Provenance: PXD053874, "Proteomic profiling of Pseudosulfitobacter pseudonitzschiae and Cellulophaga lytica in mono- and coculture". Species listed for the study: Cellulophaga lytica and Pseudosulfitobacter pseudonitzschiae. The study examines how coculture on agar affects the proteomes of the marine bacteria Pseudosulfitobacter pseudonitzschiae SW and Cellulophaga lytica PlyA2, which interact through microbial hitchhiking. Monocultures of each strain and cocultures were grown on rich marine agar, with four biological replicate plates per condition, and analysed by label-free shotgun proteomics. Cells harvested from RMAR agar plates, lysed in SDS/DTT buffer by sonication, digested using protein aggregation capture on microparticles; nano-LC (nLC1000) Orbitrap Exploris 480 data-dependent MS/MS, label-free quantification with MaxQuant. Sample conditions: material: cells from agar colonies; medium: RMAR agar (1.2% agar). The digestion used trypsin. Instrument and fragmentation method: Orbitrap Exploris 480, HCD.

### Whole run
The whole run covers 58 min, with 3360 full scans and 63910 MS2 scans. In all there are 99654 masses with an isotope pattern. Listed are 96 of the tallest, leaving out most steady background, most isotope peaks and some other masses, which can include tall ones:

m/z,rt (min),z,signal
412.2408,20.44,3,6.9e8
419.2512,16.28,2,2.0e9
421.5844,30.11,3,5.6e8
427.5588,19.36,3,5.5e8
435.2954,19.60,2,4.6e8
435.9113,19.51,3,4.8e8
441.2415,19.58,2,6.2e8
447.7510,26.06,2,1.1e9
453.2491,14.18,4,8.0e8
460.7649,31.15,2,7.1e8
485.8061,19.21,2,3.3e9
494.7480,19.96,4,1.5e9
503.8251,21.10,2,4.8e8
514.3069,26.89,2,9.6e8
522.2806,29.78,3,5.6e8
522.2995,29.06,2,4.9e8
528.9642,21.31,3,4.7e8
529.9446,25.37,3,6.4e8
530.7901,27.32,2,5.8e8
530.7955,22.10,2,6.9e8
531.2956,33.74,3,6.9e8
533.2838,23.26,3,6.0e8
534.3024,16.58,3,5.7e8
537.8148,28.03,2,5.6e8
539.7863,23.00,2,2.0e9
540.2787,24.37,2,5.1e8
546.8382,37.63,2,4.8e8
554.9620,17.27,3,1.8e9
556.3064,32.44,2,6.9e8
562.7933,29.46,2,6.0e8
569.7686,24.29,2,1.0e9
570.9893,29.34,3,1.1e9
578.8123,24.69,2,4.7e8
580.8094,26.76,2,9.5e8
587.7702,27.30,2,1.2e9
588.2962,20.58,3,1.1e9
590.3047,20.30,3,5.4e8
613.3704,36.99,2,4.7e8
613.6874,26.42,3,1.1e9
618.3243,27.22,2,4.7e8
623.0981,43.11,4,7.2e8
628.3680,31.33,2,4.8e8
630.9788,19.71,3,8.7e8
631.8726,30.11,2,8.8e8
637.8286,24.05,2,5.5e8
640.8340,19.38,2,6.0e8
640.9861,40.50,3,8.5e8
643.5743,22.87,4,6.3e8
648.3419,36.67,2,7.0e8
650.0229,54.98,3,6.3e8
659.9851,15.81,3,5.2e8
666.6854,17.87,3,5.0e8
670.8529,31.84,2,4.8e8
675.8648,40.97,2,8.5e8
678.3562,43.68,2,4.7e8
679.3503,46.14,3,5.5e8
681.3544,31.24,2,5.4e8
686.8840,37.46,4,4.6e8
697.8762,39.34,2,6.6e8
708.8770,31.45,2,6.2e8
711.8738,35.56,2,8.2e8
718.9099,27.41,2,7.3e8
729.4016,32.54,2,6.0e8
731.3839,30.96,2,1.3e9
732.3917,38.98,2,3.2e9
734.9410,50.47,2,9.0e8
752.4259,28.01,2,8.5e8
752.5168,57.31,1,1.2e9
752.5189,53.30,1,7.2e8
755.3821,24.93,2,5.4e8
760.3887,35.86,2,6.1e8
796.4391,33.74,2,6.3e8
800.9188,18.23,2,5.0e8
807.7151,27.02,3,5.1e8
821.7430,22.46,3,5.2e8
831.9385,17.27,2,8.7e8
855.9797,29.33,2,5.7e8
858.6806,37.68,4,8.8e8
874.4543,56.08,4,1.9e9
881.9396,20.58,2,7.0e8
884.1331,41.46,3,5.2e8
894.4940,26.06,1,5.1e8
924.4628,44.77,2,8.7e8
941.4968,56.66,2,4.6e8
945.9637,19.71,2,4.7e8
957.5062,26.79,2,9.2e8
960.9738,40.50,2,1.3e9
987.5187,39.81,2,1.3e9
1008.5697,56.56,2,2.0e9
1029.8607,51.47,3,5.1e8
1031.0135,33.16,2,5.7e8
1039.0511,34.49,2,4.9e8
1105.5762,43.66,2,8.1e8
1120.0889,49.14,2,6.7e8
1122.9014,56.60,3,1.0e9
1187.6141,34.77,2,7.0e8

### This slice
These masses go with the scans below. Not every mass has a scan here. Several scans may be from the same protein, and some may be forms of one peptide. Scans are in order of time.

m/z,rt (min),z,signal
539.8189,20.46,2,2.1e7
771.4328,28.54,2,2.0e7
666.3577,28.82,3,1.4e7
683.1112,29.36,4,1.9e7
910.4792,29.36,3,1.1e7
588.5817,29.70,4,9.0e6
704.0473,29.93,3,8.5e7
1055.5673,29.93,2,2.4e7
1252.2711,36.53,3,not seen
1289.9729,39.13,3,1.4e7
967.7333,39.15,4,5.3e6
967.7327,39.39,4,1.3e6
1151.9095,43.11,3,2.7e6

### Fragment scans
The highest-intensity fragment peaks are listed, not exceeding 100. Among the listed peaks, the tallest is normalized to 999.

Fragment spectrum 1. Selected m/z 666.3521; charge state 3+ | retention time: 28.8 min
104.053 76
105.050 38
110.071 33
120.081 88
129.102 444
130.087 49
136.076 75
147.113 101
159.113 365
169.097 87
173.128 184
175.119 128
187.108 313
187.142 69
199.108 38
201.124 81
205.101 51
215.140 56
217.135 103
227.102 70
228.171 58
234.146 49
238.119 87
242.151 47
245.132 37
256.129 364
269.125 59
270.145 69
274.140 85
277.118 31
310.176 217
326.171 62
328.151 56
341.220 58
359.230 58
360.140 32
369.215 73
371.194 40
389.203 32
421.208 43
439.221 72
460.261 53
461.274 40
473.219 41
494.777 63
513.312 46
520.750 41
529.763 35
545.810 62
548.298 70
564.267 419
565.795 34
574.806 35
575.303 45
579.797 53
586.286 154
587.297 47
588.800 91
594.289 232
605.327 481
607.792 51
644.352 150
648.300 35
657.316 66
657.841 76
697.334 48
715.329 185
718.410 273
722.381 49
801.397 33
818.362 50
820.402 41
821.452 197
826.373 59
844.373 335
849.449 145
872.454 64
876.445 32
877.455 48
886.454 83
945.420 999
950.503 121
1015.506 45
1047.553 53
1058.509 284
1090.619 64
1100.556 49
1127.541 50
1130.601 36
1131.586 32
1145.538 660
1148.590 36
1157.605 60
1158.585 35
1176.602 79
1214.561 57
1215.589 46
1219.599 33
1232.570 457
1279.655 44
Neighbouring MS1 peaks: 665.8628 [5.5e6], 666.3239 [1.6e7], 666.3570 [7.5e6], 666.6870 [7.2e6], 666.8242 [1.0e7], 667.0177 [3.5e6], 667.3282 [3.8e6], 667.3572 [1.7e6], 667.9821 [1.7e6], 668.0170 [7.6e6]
Annotated peaks: y(1) +K (147.113), y(2) +S (234.146), y(4) +QV (461.274), y(5) +S (548.298), y(6) +G (605.327), y(7) +I (718.410), y(8) +M (849.449), y(9) +T (950.503), y(11) +PE (1176.602), y(11)^2 (588.800), b(2) +VK (228.171), b(8) (821.452), b(10) +PE (1047.553), b(11) +T (1148.590), b(11)^2 (574.806), b(12) +M (1279.655), y(1)-H2O (129.102), y(1)-NH3 (130.087), y(11)-H2O (1158.585), y(11)-H2O^2 (579.797), y(17)-H2O^2 (876.445), b(11)-H2O (1130.601), b(11)-NH3 (1131.586), b(11)-H2O^2 (565.795), immonium M (104.053), b(11)^2 M+1 (575.303)
Suggested sequence: VKPGNPLDPETMIGSQVSK
Chance of being right: 0.99

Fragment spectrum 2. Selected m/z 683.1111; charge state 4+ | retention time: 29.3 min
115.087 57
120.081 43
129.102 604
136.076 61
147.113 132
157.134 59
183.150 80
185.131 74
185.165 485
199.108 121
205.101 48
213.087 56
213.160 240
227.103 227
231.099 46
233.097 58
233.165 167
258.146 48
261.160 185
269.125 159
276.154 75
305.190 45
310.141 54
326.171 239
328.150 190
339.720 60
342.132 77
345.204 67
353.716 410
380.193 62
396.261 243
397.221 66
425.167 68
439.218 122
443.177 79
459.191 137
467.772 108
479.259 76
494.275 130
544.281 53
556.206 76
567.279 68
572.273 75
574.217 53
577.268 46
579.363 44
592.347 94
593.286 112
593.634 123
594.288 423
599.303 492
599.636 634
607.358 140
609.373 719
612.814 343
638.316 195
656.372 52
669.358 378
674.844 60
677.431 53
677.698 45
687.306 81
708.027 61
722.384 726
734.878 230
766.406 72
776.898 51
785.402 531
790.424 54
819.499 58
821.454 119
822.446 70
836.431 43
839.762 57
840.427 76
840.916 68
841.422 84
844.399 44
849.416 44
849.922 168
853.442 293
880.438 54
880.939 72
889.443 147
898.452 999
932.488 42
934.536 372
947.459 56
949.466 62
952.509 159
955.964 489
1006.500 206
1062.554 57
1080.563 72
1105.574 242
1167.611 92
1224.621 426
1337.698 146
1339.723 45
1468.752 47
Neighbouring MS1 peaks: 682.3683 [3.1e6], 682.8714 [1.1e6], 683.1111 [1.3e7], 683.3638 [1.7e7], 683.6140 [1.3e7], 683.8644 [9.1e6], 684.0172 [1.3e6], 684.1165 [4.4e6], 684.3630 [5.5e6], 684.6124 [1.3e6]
Annotated peaks: y(1) +K (147.113), y(2) +E (276.154), y(3) +Y (439.218), y(4) +Q (567.279), y(5) +A (638.316), y(6) +K (766.406), y(7) +S (853.442), y(8) +V (952.509), y(9) +Q (1080.563), y(10) +S (1167.611), y(11) +G (1224.621), y(11)^2 (612.814), y(12) +I (1337.698), y(12)^2 (669.358), y(13) +M (1468.752), y(13)^2 (734.878), y(14)^2 +T (785.402), y(15)^2 +E (849.922), y(16)^2 +P (898.452), y(16)^3 (599.303), y(17)^2 +D (955.964), y(23)^3 (839.762), b(2) +LV (213.160), b(6) (609.373), b(6)^2 (305.190), b(7)^2 +P (353.716), b(9) +LD (934.536), b(9)^2 (467.772), y(1)-H2O (129.102), y(2)-H2O (258.146), y(9)-H2O (1062.554), y(15)-H2O^2 (840.916), y(16)-H2O^2 (889.443), y(17)-NH3^2 (947.459), b(6)-NH3 (592.347), b(7)-NH3^2 (345.204), a(2) (185.165), internal-PE-CO (199.108), internal-TM-CO (205.101), internal-DP (213.087), internal-PE (227.103), internal-ET (231.099), internal-TM (233.097), internal-PGN (269.125), internal-PET-H2O (310.141), internal-PLD (326.171), internal-PET (328.150), internal-DPE (342.132), internal-KPGN (397.221), internal-DPET (443.177), internal-PETM (459.191), internal-PGNPL (479.259), internal-PETMI (572.273), internal-PGNPLD (594.288), immonium Y (136.076), y(16)^3 M+1 (599.636), y(15)-H2O^2 M+1 (841.422)
Suggested sequence: LVKPGNPLDPETMIGSQVSKAQYEK
Chance of being right: 0.99

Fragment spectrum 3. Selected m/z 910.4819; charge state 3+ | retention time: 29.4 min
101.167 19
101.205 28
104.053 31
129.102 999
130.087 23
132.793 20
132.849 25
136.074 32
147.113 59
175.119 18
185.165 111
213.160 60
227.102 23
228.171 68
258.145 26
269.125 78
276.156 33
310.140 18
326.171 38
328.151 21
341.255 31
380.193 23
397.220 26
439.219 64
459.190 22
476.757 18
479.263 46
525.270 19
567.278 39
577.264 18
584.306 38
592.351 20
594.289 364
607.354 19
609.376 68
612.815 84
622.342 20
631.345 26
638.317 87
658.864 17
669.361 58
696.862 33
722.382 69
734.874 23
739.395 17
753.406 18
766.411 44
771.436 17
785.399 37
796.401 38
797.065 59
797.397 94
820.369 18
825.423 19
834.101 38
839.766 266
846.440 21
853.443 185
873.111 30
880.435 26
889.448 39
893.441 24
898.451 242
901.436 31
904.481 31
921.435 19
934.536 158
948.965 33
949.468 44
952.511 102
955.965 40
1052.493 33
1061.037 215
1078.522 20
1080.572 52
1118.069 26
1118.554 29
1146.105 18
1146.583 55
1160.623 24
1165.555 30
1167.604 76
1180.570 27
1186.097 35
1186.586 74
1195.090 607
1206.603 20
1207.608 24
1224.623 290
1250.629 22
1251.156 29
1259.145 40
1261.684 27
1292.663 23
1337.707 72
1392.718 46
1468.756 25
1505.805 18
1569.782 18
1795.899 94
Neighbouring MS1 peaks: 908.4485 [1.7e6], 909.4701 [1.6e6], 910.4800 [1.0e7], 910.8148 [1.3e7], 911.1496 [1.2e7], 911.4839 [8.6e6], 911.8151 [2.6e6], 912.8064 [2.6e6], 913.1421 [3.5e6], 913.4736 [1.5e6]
The same neutral mass as scan 2, at another charge and at about the same time. The peaks in common include that scan's y(12), y(12)^2, y(13), y(13)^2, y(14)^2, y(16)^2, y(17)^2 and y(23)^3.
Annotated peaks: y(1) +K (147.113), y(2) +E (276.156), y(3) +Y (439.219), y(4) +Q (567.278), y(5) +A (638.317), y(6) +K (766.411), y(7) +S (853.443), y(8) +V (952.511), y(8)^2 (476.757), y(9) +Q (1080.572), y(10) +S (1167.604), y(10)^2 (584.306), y(11) +G (1224.623), y(11)^2 (612.815), y(12) +I (1337.707), y(12)^2 (669.361), y(13) +M (1468.756), y(13)^2 (734.874), y(14) +T (1569.782), y(14)^2 (785.399), y(16) +PE (1795.899), y(16)^2 (898.451), y(17)^2 +D (955.965), y(19)^2 +PL (1061.037), y(20)^2 +N (1118.069), y(22)^2 +PG (1195.090), y(22)^3 (797.065), y(23)^2 +K (1259.145), y(23)^3 (839.766), b(2) +LV (213.160), b(3) +K (341.255), b(6) +PGN (609.376), b(9) +PLD (934.536), b(11) +PE (1160.623), b(12) +T (1261.684), b(12)^2 (631.345), b(13) +M (1392.718), b(13)^2 (696.862), b(14) +I (1505.805), b(14)^2 (753.406), b(16)^2 +GS (825.423), b(22)^2 (1146.105), y(1)-H2O (129.102), y(1)-NH3 (130.087), y(2)-H2O (258.145), y(11)-H2O (1206.603), y(11)-NH3 (1207.608), y(22)-H2O^2 (1186.097), y(22)-NH3^2 (1186.586), y(23)-NH3^2 (1250.629), b(6)-NH3 (592.351), b(12)-H2O^2 (622.342), a(2) (185.165), prec-H2O^3 (904.481), internal-PE (227.102), internal-VK (228.171), internal-PGN (269.125), internal-PET-H2O (310.140), internal-PLD (326.171), internal-PET (328.151), internal-KPGN (397.220), internal-PETM (459.190), internal-PGNPL (479.263), internal-PGNPLD (594.289), immonium M (104.053), immonium Y (136.074), y(22)^3 M+1 (797.397)
Suggested sequence: LVKPGNPLDPETMIGSQVSKAQYEK
Chance of being right: 0.99

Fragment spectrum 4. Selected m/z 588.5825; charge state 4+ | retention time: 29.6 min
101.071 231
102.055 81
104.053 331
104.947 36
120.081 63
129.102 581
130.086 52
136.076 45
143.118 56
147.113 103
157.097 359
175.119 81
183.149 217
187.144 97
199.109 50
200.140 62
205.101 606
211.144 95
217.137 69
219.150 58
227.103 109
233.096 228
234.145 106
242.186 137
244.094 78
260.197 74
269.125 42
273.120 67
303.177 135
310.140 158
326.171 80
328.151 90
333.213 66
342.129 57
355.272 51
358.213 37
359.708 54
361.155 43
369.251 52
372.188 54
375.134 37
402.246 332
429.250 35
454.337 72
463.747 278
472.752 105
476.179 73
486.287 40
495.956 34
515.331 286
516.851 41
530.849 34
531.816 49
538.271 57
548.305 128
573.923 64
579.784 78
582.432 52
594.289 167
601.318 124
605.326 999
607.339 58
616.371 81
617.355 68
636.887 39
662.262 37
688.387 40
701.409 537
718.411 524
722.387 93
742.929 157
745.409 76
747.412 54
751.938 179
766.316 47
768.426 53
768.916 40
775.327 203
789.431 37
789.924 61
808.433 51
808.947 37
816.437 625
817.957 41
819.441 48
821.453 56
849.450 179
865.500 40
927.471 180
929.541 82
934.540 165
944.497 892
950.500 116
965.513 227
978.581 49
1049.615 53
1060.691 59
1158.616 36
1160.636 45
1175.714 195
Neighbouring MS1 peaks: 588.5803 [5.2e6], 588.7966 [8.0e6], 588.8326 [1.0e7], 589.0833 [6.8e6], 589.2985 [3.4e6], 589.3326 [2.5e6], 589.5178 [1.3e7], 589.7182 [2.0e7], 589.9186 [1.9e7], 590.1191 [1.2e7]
Compared with scan 1, this peptide measures about 354.27 Da heavier. Recurring here: that scan's y(1), y(2), y(5), y(6), y(7), y(8) and y(9). Moved by the same mass, divided by the ion's charge: that scan's b(2) to 582.432 (b(5) here), b(8) to 1175.714 (b(11) here), b(11)^2 to 751.938 (b(14)^2 here).
Annotated peaks: y(1) +K (147.113), y(2) +S (234.145), y(3) +V (333.213), y(5) +SQ (548.305), y(6) +G (605.326), y(7) +I (718.411), y(7)^2 (359.708), y(8) +M (849.450), y(9) +T (950.500), b(2) +LK (242.186), b(3) +L (355.272), b(4) +V (454.337), b(5) +K (582.432), b(10) (1060.691), b(10)^2 (530.849), b(11) +D (1175.714), b(12)^2 +P (636.887), b(13)^2 +E (701.409), b(14)^2 +T (751.938), y(1)-H2O (129.102), y(1)-NH3 (130.086), b(14)-H2O^2 (742.929), b(15)-NH3^2 (808.947), internal-PGN (269.125), internal-GSQ (273.120), internal-PET-H2O (310.140), internal-PLD (326.171), internal-PET (328.151), internal-DPE (342.129), internal-GSQV (372.188), internal-PGNPLD (594.289), immonium Q (101.071), immonium E (102.055), immonium M (104.053)
Suggested sequence: LKLVKPGNPLDPETMIGSQVSK
Chance of being right: 0.99

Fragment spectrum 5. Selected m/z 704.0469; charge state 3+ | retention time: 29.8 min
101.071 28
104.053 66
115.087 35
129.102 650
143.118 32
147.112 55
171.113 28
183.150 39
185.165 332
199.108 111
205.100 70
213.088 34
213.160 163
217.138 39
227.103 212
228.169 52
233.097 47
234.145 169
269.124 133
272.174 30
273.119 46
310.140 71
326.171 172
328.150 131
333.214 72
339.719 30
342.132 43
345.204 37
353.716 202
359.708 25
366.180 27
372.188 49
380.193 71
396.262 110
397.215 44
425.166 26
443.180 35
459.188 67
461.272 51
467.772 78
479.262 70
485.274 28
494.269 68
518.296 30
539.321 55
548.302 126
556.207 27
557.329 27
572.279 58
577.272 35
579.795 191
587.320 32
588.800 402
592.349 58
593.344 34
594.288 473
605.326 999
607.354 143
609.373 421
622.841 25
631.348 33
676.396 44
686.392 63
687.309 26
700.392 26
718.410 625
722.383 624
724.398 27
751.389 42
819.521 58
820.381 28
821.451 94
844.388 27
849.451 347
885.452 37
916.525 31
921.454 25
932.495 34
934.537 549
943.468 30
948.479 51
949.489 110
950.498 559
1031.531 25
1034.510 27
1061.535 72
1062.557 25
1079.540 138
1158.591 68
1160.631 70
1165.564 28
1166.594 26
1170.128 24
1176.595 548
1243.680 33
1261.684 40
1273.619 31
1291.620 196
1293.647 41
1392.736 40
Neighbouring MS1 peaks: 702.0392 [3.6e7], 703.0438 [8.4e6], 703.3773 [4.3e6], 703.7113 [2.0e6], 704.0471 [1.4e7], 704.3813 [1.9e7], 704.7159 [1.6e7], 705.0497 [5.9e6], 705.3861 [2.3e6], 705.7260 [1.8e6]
Compared with scan 1, this peptide measures about 113.08 Da heavier. The peaks in common include that scan's y(4), y(5), y(6), y(7), y(8), y(9), y(11) and y(11)^2. Shifted by that mass, divided by the ion's charge: scan 1's b(8) to 934.537 (b(9) here), b(10) to 1160.631 (b(11) here), b(11) to 1261.684 (b(12) here), b(11)^2 to 631.348 (b(12)^2 here).
Annotated peaks: y(1) +K (147.112), y(2) +S (234.145), y(3) +V (333.214), y(4) +Q (461.272), y(5) +S (548.302), y(6) +G (605.326), y(7) +I (718.410), y(7)^2 (359.708), y(8) +M (849.451), y(9) +T (950.498), y(10) +E (1079.540), y(11) +P (1176.595), y(11)^2 (588.800), y(12) +D (1291.620), y(14)^2 +PL (751.389), y(18)^2 (949.489), b(2) +LV (213.160), b(6) (609.373), b(7)^2 +P (353.716), b(9) +LD (934.537), b(9)^2 (467.772), b(11) +PE (1160.631), b(12) +T (1261.684), b(12)^2 (631.348), y(1)-H2O (129.102), y(6)-H2O (587.320), y(9)-H2O (932.495), y(10)-H2O (1061.535), y(11)-H2O (1158.591), y(11)-H2O^2 (579.795), y(12)-H2O (1273.619), b(6)-NH3 (592.349), b(7)-NH3^2 (345.204), b(9)-H2O (916.525), b(12)-H2O (1243.680), a(2) (185.165), internal-IG-CO (143.118), internal-IG (171.113), internal-PE-CO (199.108), internal-TM-CO (205.100), internal-DP (213.088), internal-PE (227.103), internal-VK (228.169), internal-TM (233.097), internal-PGN (269.124), internal-GSQ (273.119), internal-PET-H2O (310.140), internal-PLD (326.171), internal-PET (328.150), internal-DPE (342.132), internal-PGNP (366.180), internal-GSQV (372.188), internal-DPET (443.180), internal-PETM (459.188), internal-PGNPL (479.262), internal-PETMI (572.279), internal-PGNPLD (594.288), immonium Q (101.071), immonium M (104.053)
Suggested sequence: LVKPGNPLDPETMIGSQVSK
Chance of being right: 0.99

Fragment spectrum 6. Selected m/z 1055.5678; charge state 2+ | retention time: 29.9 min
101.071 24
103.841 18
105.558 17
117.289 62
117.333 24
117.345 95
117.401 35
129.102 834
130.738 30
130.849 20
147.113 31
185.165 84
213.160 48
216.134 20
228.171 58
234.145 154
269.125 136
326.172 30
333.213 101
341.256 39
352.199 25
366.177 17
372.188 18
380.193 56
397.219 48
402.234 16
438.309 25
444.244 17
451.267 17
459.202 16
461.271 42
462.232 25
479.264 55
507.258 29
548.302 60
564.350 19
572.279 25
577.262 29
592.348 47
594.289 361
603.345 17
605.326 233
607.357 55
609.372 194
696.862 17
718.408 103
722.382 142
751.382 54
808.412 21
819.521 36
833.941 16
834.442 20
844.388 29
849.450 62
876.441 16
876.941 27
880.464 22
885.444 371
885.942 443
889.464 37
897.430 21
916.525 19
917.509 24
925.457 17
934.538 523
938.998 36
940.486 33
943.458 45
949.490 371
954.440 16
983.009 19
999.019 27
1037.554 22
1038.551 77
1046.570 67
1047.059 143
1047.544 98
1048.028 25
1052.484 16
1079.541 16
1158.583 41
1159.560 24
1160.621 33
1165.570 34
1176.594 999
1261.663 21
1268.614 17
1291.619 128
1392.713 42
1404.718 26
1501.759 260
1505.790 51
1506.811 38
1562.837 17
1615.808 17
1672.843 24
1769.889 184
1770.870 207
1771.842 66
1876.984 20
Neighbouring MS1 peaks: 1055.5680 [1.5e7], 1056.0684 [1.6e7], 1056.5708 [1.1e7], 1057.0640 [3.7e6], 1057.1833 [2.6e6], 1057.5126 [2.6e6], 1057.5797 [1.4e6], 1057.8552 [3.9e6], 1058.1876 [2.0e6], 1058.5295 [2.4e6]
Same neutral mass as scan 5, at another charge and at about the same time. Shared peaks include that scan's y(6), y(7), y(8), y(10), y(11), y(12), y(14)^2 and y(18)^2.
Annotated peaks: y(1) +K (147.113), y(2) +S (234.145), y(3) +V (333.213), y(4) +Q (461.271), y(5) +S (548.302), y(6) +G (605.326), y(7) +I (718.408), y(8) +M (849.450), y(10) +ET (1079.541), y(11) +P (1176.594), y(12) +D (1291.619), y(13) +L (1404.718), y(14) +P (1501.759), y(14)^2 (751.382), y(15) +N (1615.808), y(15)^2 (808.412), y(16) +G (1672.843), y(17) +P (1769.889), y(17)^2 (885.444), y(18)^2 +K (949.490), y(19)^2 +V (999.019), b(2) +LV (213.160), b(3) +K (341.256), b(4) +P (438.309), b(6) +GN (609.372), b(8) +PL (819.521), b(9) +D (934.538), b(11) +PE (1160.621), b(12) +T (1261.663), b(13) +M (1392.713), b(13)^2 (696.862), b(14) +I (1505.790), b(15) +G (1562.837), b(17)^2 +SQ (889.464), b(18) +V (1876.984), b(18)^2 (938.998), y(1)-H2O (129.102), y(2)-H2O (216.134), y(4)-NH3 (444.244), y(11)-H2O (1158.583), y(11)-NH3 (1159.560), y(17)-H2O^2 (876.441), y(17)-NH3^2 (876.941), y(18)-H2O^2 (940.486), b(6)-NH3 (592.348), b(9)-H2O (916.525), b(9)-NH3 (917.509), b(17)-H2O^2 (880.464), a(2) (185.165), prec-H2O^2 (1046.570), prec-NH3^2 (1047.059), internal-VK (228.171), internal-PGN (269.125), internal-PLD (326.172), internal-PGNP (366.177), internal-GSQV (372.188), internal-KPGN (397.219), internal-PGNPL (479.264), internal-PETMI (572.279), internal-PGNPLD (594.289), immonium Q (101.071), y(17)^2 M+1 (885.942)
Suggested sequence: LVKPGNPLDPETMIGSQVSK
Chance of being right: 0.99

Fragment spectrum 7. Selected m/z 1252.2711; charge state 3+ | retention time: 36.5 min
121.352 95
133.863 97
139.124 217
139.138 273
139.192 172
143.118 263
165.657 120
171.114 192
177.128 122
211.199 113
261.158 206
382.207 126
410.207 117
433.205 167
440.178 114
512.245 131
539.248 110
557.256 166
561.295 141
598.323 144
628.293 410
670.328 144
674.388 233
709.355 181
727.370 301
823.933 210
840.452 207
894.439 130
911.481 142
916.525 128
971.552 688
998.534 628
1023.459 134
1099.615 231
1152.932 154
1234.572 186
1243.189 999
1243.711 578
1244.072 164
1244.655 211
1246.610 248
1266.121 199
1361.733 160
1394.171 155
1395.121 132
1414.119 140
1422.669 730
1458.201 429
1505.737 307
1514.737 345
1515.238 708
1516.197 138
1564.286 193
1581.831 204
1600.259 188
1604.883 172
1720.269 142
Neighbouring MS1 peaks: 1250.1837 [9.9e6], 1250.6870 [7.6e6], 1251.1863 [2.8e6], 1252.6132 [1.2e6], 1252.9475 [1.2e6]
Annotated peaks: y(2) +NK (261.158), y(4) +GD (433.205), y(5) +K (561.295), y(6) +L (674.388), y(9) +PTV (971.552), y(10) +Q (1099.615), y(12) +YV (1361.733), y(14) +GY (1581.831), y(26)^2 (1394.171), y(27)^2 +G (1422.669), y(28)^2 +A (1458.201), y(29)^2 +L (1514.737), y(30)^2 +V (1564.286), b(2) +GI (171.114), b(6) (557.256), b(7) +A (628.293), b(8) +V (727.370), b(9) +L (840.452), b(10) +A (911.481), y(29)-H2O^2 (1505.737), b(6)-H2O (539.248), b(8)-H2O (709.355), a(2) (143.118), prec-NH3^3 (1246.610), y(29)^2 M+1 (1515.238)
Suggested sequence: GIEEGAAVLAGGEAGNYEGELADGYYVQPTVLKGDNK
Chance of being right: 0.90

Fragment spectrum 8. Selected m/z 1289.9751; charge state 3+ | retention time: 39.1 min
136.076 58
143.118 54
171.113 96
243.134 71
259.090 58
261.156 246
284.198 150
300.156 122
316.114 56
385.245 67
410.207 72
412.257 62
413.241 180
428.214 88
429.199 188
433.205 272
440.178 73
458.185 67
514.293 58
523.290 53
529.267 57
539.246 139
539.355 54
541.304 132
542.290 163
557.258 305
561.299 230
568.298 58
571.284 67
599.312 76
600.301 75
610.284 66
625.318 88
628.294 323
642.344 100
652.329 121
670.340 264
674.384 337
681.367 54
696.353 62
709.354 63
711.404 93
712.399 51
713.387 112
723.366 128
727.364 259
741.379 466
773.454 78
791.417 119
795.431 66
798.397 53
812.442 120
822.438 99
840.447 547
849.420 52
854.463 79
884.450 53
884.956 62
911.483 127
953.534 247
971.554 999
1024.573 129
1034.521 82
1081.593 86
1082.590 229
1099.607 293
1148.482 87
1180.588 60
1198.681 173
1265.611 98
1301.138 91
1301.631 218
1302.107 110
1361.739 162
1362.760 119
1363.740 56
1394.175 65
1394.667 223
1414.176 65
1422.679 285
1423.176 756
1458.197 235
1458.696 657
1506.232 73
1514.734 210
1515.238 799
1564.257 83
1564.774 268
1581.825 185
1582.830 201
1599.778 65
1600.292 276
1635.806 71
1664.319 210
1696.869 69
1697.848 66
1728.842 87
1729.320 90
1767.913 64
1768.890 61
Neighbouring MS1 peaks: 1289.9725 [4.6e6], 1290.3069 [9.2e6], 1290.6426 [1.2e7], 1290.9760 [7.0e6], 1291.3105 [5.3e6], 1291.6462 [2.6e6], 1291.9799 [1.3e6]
Against scan 7, this peptide measures about 113.11 Da heavier. Shared peaks include scan 7's y(10), y(12), y(14), y(26)^2, y(27)^2, y(28)^2, y(29)^2 and y(30)^2. Moved by the same mass: scan 7's b(10) to 1024.573 (b(11) here).
Annotated peaks: y(2) +NK (261.156), y(4) +GD (433.205), y(5) +K (561.299), y(6) +L (674.384), y(7) +V (773.454), y(9) +PT (971.554), y(10) +Q (1099.607), y(11) +V (1198.681), y(12) +Y (1361.739), y(12)^2 (681.367), y(14) +GY (1581.825), y(14)^2 (791.417), y(15) +D (1696.869), y(16) +A (1767.913), y(16)^2 (884.450), y(23)^2 (1265.611), y(24)^2 +A (1301.138), y(26)^2 +GE (1394.175), y(27)^2 +G (1422.679), y(28)^2 +A (1458.197), y(29)^2 +L (1514.734), y(30)^2 +V (1564.257), y(31)^2 +A (1599.778), b(2) +IG (171.113), b(3) +I (284.198), b(4) +E (413.241), b(5) +E (542.290), b(6) +G (599.312), b(7) +A (670.340), b(8) +A (741.379), b(9) +V (840.447), b(10) +L (953.534), b(11) +A (1024.573), b(12) +G (1081.593), y(10)-NH3 (1082.590), y(10)-H2O^2 (541.304), y(27)-NH3^2 (1414.176), y(29)-NH3^2 (1506.232), b(7)-H2O (652.329), b(8)-H2O (723.366), b(9)-H2O (822.438), a(2) (143.118), a(4) (385.245), a(7) (642.344), a(8) (713.387), internal-IE (243.134), internal-GIE (300.156), internal-EEG (316.114), internal-GIEE (429.199), internal-PTVLK (539.355), immonium Y (136.076), y(16)^2 M+1 (884.956), y(24)^2 M+1 (1301.631), y(27)^2 M+1 (1423.176), y(28)^2 M+1 (1458.696), y(14) M+1 (1582.830)
Suggested sequence: IGIEEGAAVLAGGEAGNYEGELADGYYVQPTVLKGDNK
Chance of being right: 0.99

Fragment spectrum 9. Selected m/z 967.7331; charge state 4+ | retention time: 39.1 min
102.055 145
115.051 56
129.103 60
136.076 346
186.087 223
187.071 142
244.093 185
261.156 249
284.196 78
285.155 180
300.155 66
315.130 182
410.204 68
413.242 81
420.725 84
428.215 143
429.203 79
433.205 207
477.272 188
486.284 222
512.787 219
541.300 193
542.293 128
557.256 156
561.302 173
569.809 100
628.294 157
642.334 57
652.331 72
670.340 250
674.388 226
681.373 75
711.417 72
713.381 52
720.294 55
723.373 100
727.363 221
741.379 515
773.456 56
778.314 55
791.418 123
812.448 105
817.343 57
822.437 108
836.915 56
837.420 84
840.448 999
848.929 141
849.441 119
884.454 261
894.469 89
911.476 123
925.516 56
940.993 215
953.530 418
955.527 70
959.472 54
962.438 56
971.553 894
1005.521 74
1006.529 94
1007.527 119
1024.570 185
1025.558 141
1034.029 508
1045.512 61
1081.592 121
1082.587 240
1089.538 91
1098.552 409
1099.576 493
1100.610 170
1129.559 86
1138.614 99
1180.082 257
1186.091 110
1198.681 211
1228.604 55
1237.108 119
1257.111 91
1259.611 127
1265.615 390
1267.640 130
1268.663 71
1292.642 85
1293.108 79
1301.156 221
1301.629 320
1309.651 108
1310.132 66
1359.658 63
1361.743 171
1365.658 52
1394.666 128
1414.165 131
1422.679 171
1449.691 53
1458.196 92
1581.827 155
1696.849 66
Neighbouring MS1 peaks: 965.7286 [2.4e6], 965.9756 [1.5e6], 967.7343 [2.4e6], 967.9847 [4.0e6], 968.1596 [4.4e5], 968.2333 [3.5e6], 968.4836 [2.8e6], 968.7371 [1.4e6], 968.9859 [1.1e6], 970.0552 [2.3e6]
Same neutral mass as scan 8, in a different charge state and at about the same time. The peaks in common include scan 8's y(12)^2, y(14), y(14)^2, y(15), y(16)^2, y(23)^2, y(27)^2 and y(28)^2.
Annotated peaks: y(2) +NK (261.156), y(4) +GD (433.205), y(5) +K (561.302), y(6) +L (674.388), y(7) +V (773.456), y(9) +PT (971.553), y(9)^2 (486.284), y(11) +VQ (1198.681), y(12) +Y (1361.743), y(12)^2 (681.373), y(14) +GY (1581.827), y(14)^2 (791.418), y(15) +D (1696.849), y(15)^2 (848.929), y(16)^2 +A (884.454), y(17)^2 +L (940.993), y(18)^2 +E (1005.521), y(19)^2 +G (1034.029), y(20)^2 +E (1098.552), y(21)^2 +Y (1180.082), y(22)^2 +N (1237.108), y(23)^2 +G (1265.615), y(25)^2 +EA (1365.658), y(27)^2 +GG (1422.679), y(28)^2 +A (1458.196), b(3) +IGI (284.196), b(4) +E (413.242), b(7) +EGA (670.340), b(8) +A (741.379), b(9) +V (840.448), b(10) +L (953.530), b(11) +A (1024.570), b(12) +G (1081.592), b(13) +G (1138.614), b(14) +E (1267.640), y(1)-H2O (129.103), y(9)-H2O^2 (477.272), y(10)-NH3 (1082.587), y(10)-H2O^2 (541.300), y(20)-H2O^2 (1089.538), y(22)-NH3^2 (1228.604), y(23)-NH3^2 (1257.111), y(27)-NH3^2 (1414.165), y(28)-NH3^2 (1449.691), b(7)-H2O (652.331), b(8)-H2O (723.373), b(9)-H2O (822.437), a(8) (713.381), a(9) (812.448), internal-GG (115.051), internal-AGG (186.087), internal-EG (187.071), internal-GGE (244.093), internal-GIE (300.155), internal-AGGE (315.130), immonium E (102.055), immonium Y (136.076)
Suggested sequence: IGIEEGAAVLAGGEAGNYEGELADGYYVQPTVLKGDNK
Chance of being right: 0.99

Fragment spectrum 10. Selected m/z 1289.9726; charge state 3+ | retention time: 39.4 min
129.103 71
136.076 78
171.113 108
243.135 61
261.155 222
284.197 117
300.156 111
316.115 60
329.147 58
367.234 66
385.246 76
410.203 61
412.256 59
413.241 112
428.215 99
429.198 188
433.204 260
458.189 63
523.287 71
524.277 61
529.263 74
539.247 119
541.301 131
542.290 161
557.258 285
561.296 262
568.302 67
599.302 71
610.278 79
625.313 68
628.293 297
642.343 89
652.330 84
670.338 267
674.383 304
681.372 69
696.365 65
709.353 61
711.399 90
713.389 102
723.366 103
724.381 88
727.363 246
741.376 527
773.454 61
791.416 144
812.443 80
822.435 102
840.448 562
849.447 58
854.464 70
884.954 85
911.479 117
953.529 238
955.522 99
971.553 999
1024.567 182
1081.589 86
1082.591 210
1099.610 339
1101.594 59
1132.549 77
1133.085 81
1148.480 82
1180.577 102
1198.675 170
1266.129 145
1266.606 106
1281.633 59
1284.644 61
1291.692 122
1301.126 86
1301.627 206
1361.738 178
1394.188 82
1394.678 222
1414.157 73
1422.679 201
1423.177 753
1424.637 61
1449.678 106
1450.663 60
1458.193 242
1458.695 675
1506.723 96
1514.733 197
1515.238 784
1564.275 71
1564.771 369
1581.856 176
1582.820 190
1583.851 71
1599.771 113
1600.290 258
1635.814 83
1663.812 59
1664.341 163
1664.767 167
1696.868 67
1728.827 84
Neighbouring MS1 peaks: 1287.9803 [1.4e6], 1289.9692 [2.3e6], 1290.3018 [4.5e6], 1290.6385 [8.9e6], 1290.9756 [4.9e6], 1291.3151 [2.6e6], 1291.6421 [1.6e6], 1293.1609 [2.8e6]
Same neutral mass as scan 9, in a different charge state and at about the same time. Shared peaks include that scan's y(9), y(11), y(12), y(12)^2, y(14)^2, y(15), y(27)^2 and y(28)^2.
Annotated peaks: y(2) +NK (261.155), y(4) +GD (433.204), y(5) +K (561.296), y(6) +L (674.383), y(7) +V (773.454), y(9) +PT (971.553), y(10) +Q (1099.610), y(11) +V (1198.675), y(12) +Y (1361.738), y(12)^2 (681.372), y(14)^2 +GY (791.416), y(15) +D (1696.868), y(24)^2 (1301.126), y(27)^2 +GGE (1422.679), y(28)^2 +A (1458.193), y(29)^2 +L (1514.733), y(30)^2 +V (1564.275), y(31)^2 +A (1599.771), y(33)^2 +GA (1663.812), b(2) +IG (171.113), b(3) +I (284.197), b(4) +E (413.241), b(5) +E (542.290), b(6) +G (599.302), b(7) +A (670.338), b(8) +A (741.376), b(9) +V (840.448), b(10) +L (953.529), b(11) +A (1024.567), b(12) +G (1081.589), y(1)-H2O (129.103), y(10)-NH3 (1082.591), y(10)-H2O^2 (541.301), y(27)-NH3^2 (1414.157), y(28)-NH3^2 (1449.678), b(5)-H2O (524.277), b(7)-H2O (652.330), b(8)-H2O (723.366), b(9)-H2O (822.435), a(4) (385.246), a(7) (642.343), internal-IE (243.135), internal-GIE (300.156), internal-EEG (316.115), internal-EGAA (329.147), internal-GIEE (429.198), immonium Y (136.076), y(24)^2 M+1 (1301.627), y(28)^2 M+1 (1458.695)
Suggested sequence: IGIEEGAAVLAGGEAGNYEGELADGYYVQPTVLKGDNK
Chance of being right: 0.99

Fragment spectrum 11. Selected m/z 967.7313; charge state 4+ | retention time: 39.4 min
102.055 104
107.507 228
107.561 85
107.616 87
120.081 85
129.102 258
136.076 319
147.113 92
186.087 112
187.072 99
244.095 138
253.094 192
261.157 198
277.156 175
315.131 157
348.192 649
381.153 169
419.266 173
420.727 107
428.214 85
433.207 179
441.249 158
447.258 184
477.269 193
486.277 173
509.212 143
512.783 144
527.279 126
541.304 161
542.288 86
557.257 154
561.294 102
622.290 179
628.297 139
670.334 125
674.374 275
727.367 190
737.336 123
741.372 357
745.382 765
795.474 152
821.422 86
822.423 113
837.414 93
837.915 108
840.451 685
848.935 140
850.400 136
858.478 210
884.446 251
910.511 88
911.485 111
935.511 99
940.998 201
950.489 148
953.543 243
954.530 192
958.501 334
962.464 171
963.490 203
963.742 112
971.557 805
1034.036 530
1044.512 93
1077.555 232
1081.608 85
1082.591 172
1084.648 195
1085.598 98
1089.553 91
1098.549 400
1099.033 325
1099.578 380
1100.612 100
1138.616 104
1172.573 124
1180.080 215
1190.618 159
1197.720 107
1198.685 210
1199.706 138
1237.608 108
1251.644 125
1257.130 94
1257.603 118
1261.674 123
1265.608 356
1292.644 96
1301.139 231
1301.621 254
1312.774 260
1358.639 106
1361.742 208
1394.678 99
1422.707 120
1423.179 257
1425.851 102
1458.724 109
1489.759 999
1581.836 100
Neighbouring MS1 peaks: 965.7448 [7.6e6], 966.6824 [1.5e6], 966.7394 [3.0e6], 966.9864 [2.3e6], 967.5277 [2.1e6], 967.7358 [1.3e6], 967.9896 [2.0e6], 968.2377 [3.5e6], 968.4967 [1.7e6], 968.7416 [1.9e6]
The same neutral mass as scan 10, in a different charge state and at about the same time. The peaks in common include scan 10's y(2), y(4), y(5), y(6), y(9), y(11), y(12) and y(24)^2.
Annotated peaks: y(1) +K (147.113), y(2) +N (261.157), y(4) +GD (433.207), y(5) +K (561.294), y(6) +L (674.374), y(9) +PTV (971.557), y(9)^2 (486.277), y(11) +VQ (1198.685), y(12) +Y (1361.742), y(14) +GY (1581.836), y(15)^2 +D (848.935), y(16)^2 +A (884.446), y(17)^2 +L (940.998), y(19)^2 +GE (1034.036), y(20)^2 +E (1098.549), y(21)^2 +Y (1180.080), y(23)^2 +GN (1265.608), y(24)^2 +A (1301.139), b(5) (542.288), b(7) +GA (670.334), b(8) +A (741.372), b(9) +V (840.451), b(10) +L (953.543), b(12) +AG (1081.608), b(13) +G (1138.616), y(1)-H2O (129.102), y(9)-NH3 (954.530), y(9)-H2O^2 (477.269), y(10)-NH3 (1082.591), y(10)-H2O^2 (541.304), y(20)-H2O^2 (1089.553), y(24)-NH3^2 (1292.644), b(9)-H2O (822.423), b(10)-H2O (935.511), prec-NH3^4 (963.490), internal-AGG (186.087), internal-GGE (244.095), internal-AGGE (315.131), immonium E (102.055), immonium Y (136.076), prec-NH3^4 M+1 (963.742)
Suggested sequence: IGIEEGAAVLAGGEAGNYEGELADGYYVQPTVLKGDNK
Chance of being right: 0.99
Another precursor seems to contribute: LYAVPMAIEESSVVAAASK, 2+, precursor 968.51. Ions: b(2) (277.156), b(3) (348.192), y(5) (447.258), y(11) (1077.555), y(13) (1261.674), b(14) (1489.759)

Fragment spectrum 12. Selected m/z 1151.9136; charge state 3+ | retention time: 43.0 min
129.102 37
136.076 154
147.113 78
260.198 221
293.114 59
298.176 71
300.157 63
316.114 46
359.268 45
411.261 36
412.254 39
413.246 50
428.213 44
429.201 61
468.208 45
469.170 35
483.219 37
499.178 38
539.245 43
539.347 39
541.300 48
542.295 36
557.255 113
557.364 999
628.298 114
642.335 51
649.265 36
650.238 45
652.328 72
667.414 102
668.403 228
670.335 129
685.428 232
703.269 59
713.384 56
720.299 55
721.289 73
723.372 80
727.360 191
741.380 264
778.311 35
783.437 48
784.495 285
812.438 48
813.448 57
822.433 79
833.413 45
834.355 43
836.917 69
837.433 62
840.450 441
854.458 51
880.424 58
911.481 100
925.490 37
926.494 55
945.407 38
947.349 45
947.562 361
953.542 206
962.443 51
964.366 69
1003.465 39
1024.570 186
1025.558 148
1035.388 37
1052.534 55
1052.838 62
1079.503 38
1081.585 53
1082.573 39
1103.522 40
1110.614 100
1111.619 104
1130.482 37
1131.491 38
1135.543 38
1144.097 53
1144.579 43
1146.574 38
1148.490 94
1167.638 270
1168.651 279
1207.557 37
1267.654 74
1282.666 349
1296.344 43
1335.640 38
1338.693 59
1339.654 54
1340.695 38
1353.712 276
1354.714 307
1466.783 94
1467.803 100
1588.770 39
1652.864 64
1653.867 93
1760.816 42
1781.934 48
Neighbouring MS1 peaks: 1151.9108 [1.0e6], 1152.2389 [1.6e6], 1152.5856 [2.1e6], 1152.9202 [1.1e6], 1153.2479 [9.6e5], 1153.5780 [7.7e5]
Relative to scan 10, this peptide measures about 414.18 Da lighter. Shared peaks include that scan's b(4), b(7), b(8), b(9), b(10), b(11) and b(12). Shifted by that mass: scan 10's y(7) to 359.268 (y(3) here), y(9) to 557.364 (y(5) here), y(10) to 685.428 (y(6) here), y(11) to 784.495 (y(7) here), y(12) to 947.562 (y(8) here).
Annotated peaks: y(1) +K (147.113), y(2) +L (260.198), y(3) +V (359.268), y(5) +PT (557.364), y(6) +Q (685.428), y(7) +V (784.495), y(8) +Y (947.562), y(9) +Y (1110.614), y(10) +G (1167.638), y(11) +D (1282.666), y(12) +A (1353.712), y(13) +L (1466.783), y(15) +GE (1652.864), b(4) (413.246), b(7) +EGA (670.335), b(8) +A (741.380), b(9) +V (840.450), b(10) +L (953.542), b(11) +A (1024.570), b(12) +G (1081.585), b(14) +GE (1267.654), b(15) +A (1338.693), y(1)-H2O (129.102), y(5)-H2O (539.347), y(6)-H2O (667.414), y(6)-NH3 (668.403), b(7)-H2O (652.328), b(8)-H2O (723.372), b(9)-H2O (822.433), a(8) (713.384), internal-YE (293.114), internal-PTV (298.176), internal-GIE (300.157), internal-EEG (316.114), internal-PTVL (411.261), internal-GIEE (429.201), immonium Y (136.076), y(9) M+1 (1111.619), y(10) M+1 (1168.651), y(12) M+1 (1354.714), y(15) M+1 (1653.867)
Suggested sequence: IGIEEGAAVLAGGEAGNYEGELADGYYVQPTVLK
Chance of being right: 0.99

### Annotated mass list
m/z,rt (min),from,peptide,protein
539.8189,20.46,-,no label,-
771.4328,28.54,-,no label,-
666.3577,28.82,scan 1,VKPGNPLDPETMIGSQVSK,Aldehyde Dehydrogenase (F0RIE5)
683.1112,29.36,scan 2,LVKPGNPLDPETMIGSQVSKAQYEK,Aldehyde Dehydrogenase (F0RIE5)
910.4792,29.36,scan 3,LVKPGNPLDPETMIGSQVSKAQYEK,Aldehyde Dehydrogenase (F0RIE5)
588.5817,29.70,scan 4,LKLVKPGNPLDPETMIGSQVSK,Aldehyde Dehydrogenase (F0RIE5)
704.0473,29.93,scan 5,LVKPGNPLDPETMIGSQVSK,Aldehyde Dehydrogenase (F0RIE5)
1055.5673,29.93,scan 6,LVKPGNPLDPETMIGSQVSK,Aldehyde Dehydrogenase (F0RIE5)
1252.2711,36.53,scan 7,GIEEGAAVLAGGEAGNYEGELADGYYVQPTVLKGDNK,Aldehyde Dehydrogenase (F0RIE5)
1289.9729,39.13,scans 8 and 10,IGIEEGAAVLAGGEAGNYEGELADGYYVQPTVLKGDNK,Aldehyde Dehydrogenase (F0RIE5)
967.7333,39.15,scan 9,IGIEEGAAVLAGGEAGNYEGELADGYYVQPTVLKGDNK,Aldehyde Dehydrogenase (F0RIE5)
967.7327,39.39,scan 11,IGIEEGAAVLAGGEAGNYEGELADGYYVQPTVLKGDNK,Aldehyde Dehydrogenase (F0RIE5)
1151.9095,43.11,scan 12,IGIEEGAAVLAGGEAGNYEGELADGYYVQPTVLK,Aldehyde Dehydrogenase (F0RIE5)

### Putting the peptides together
- Scans 1, 2, 3, 4, 5, 6, 7, 8, 9, 10, 11 and 12: 7 peptides of Aldehyde Dehydrogenase (Celly_1449, F0RIE5). These scans cover residues 319-345 and 352-389 of its 500 residues.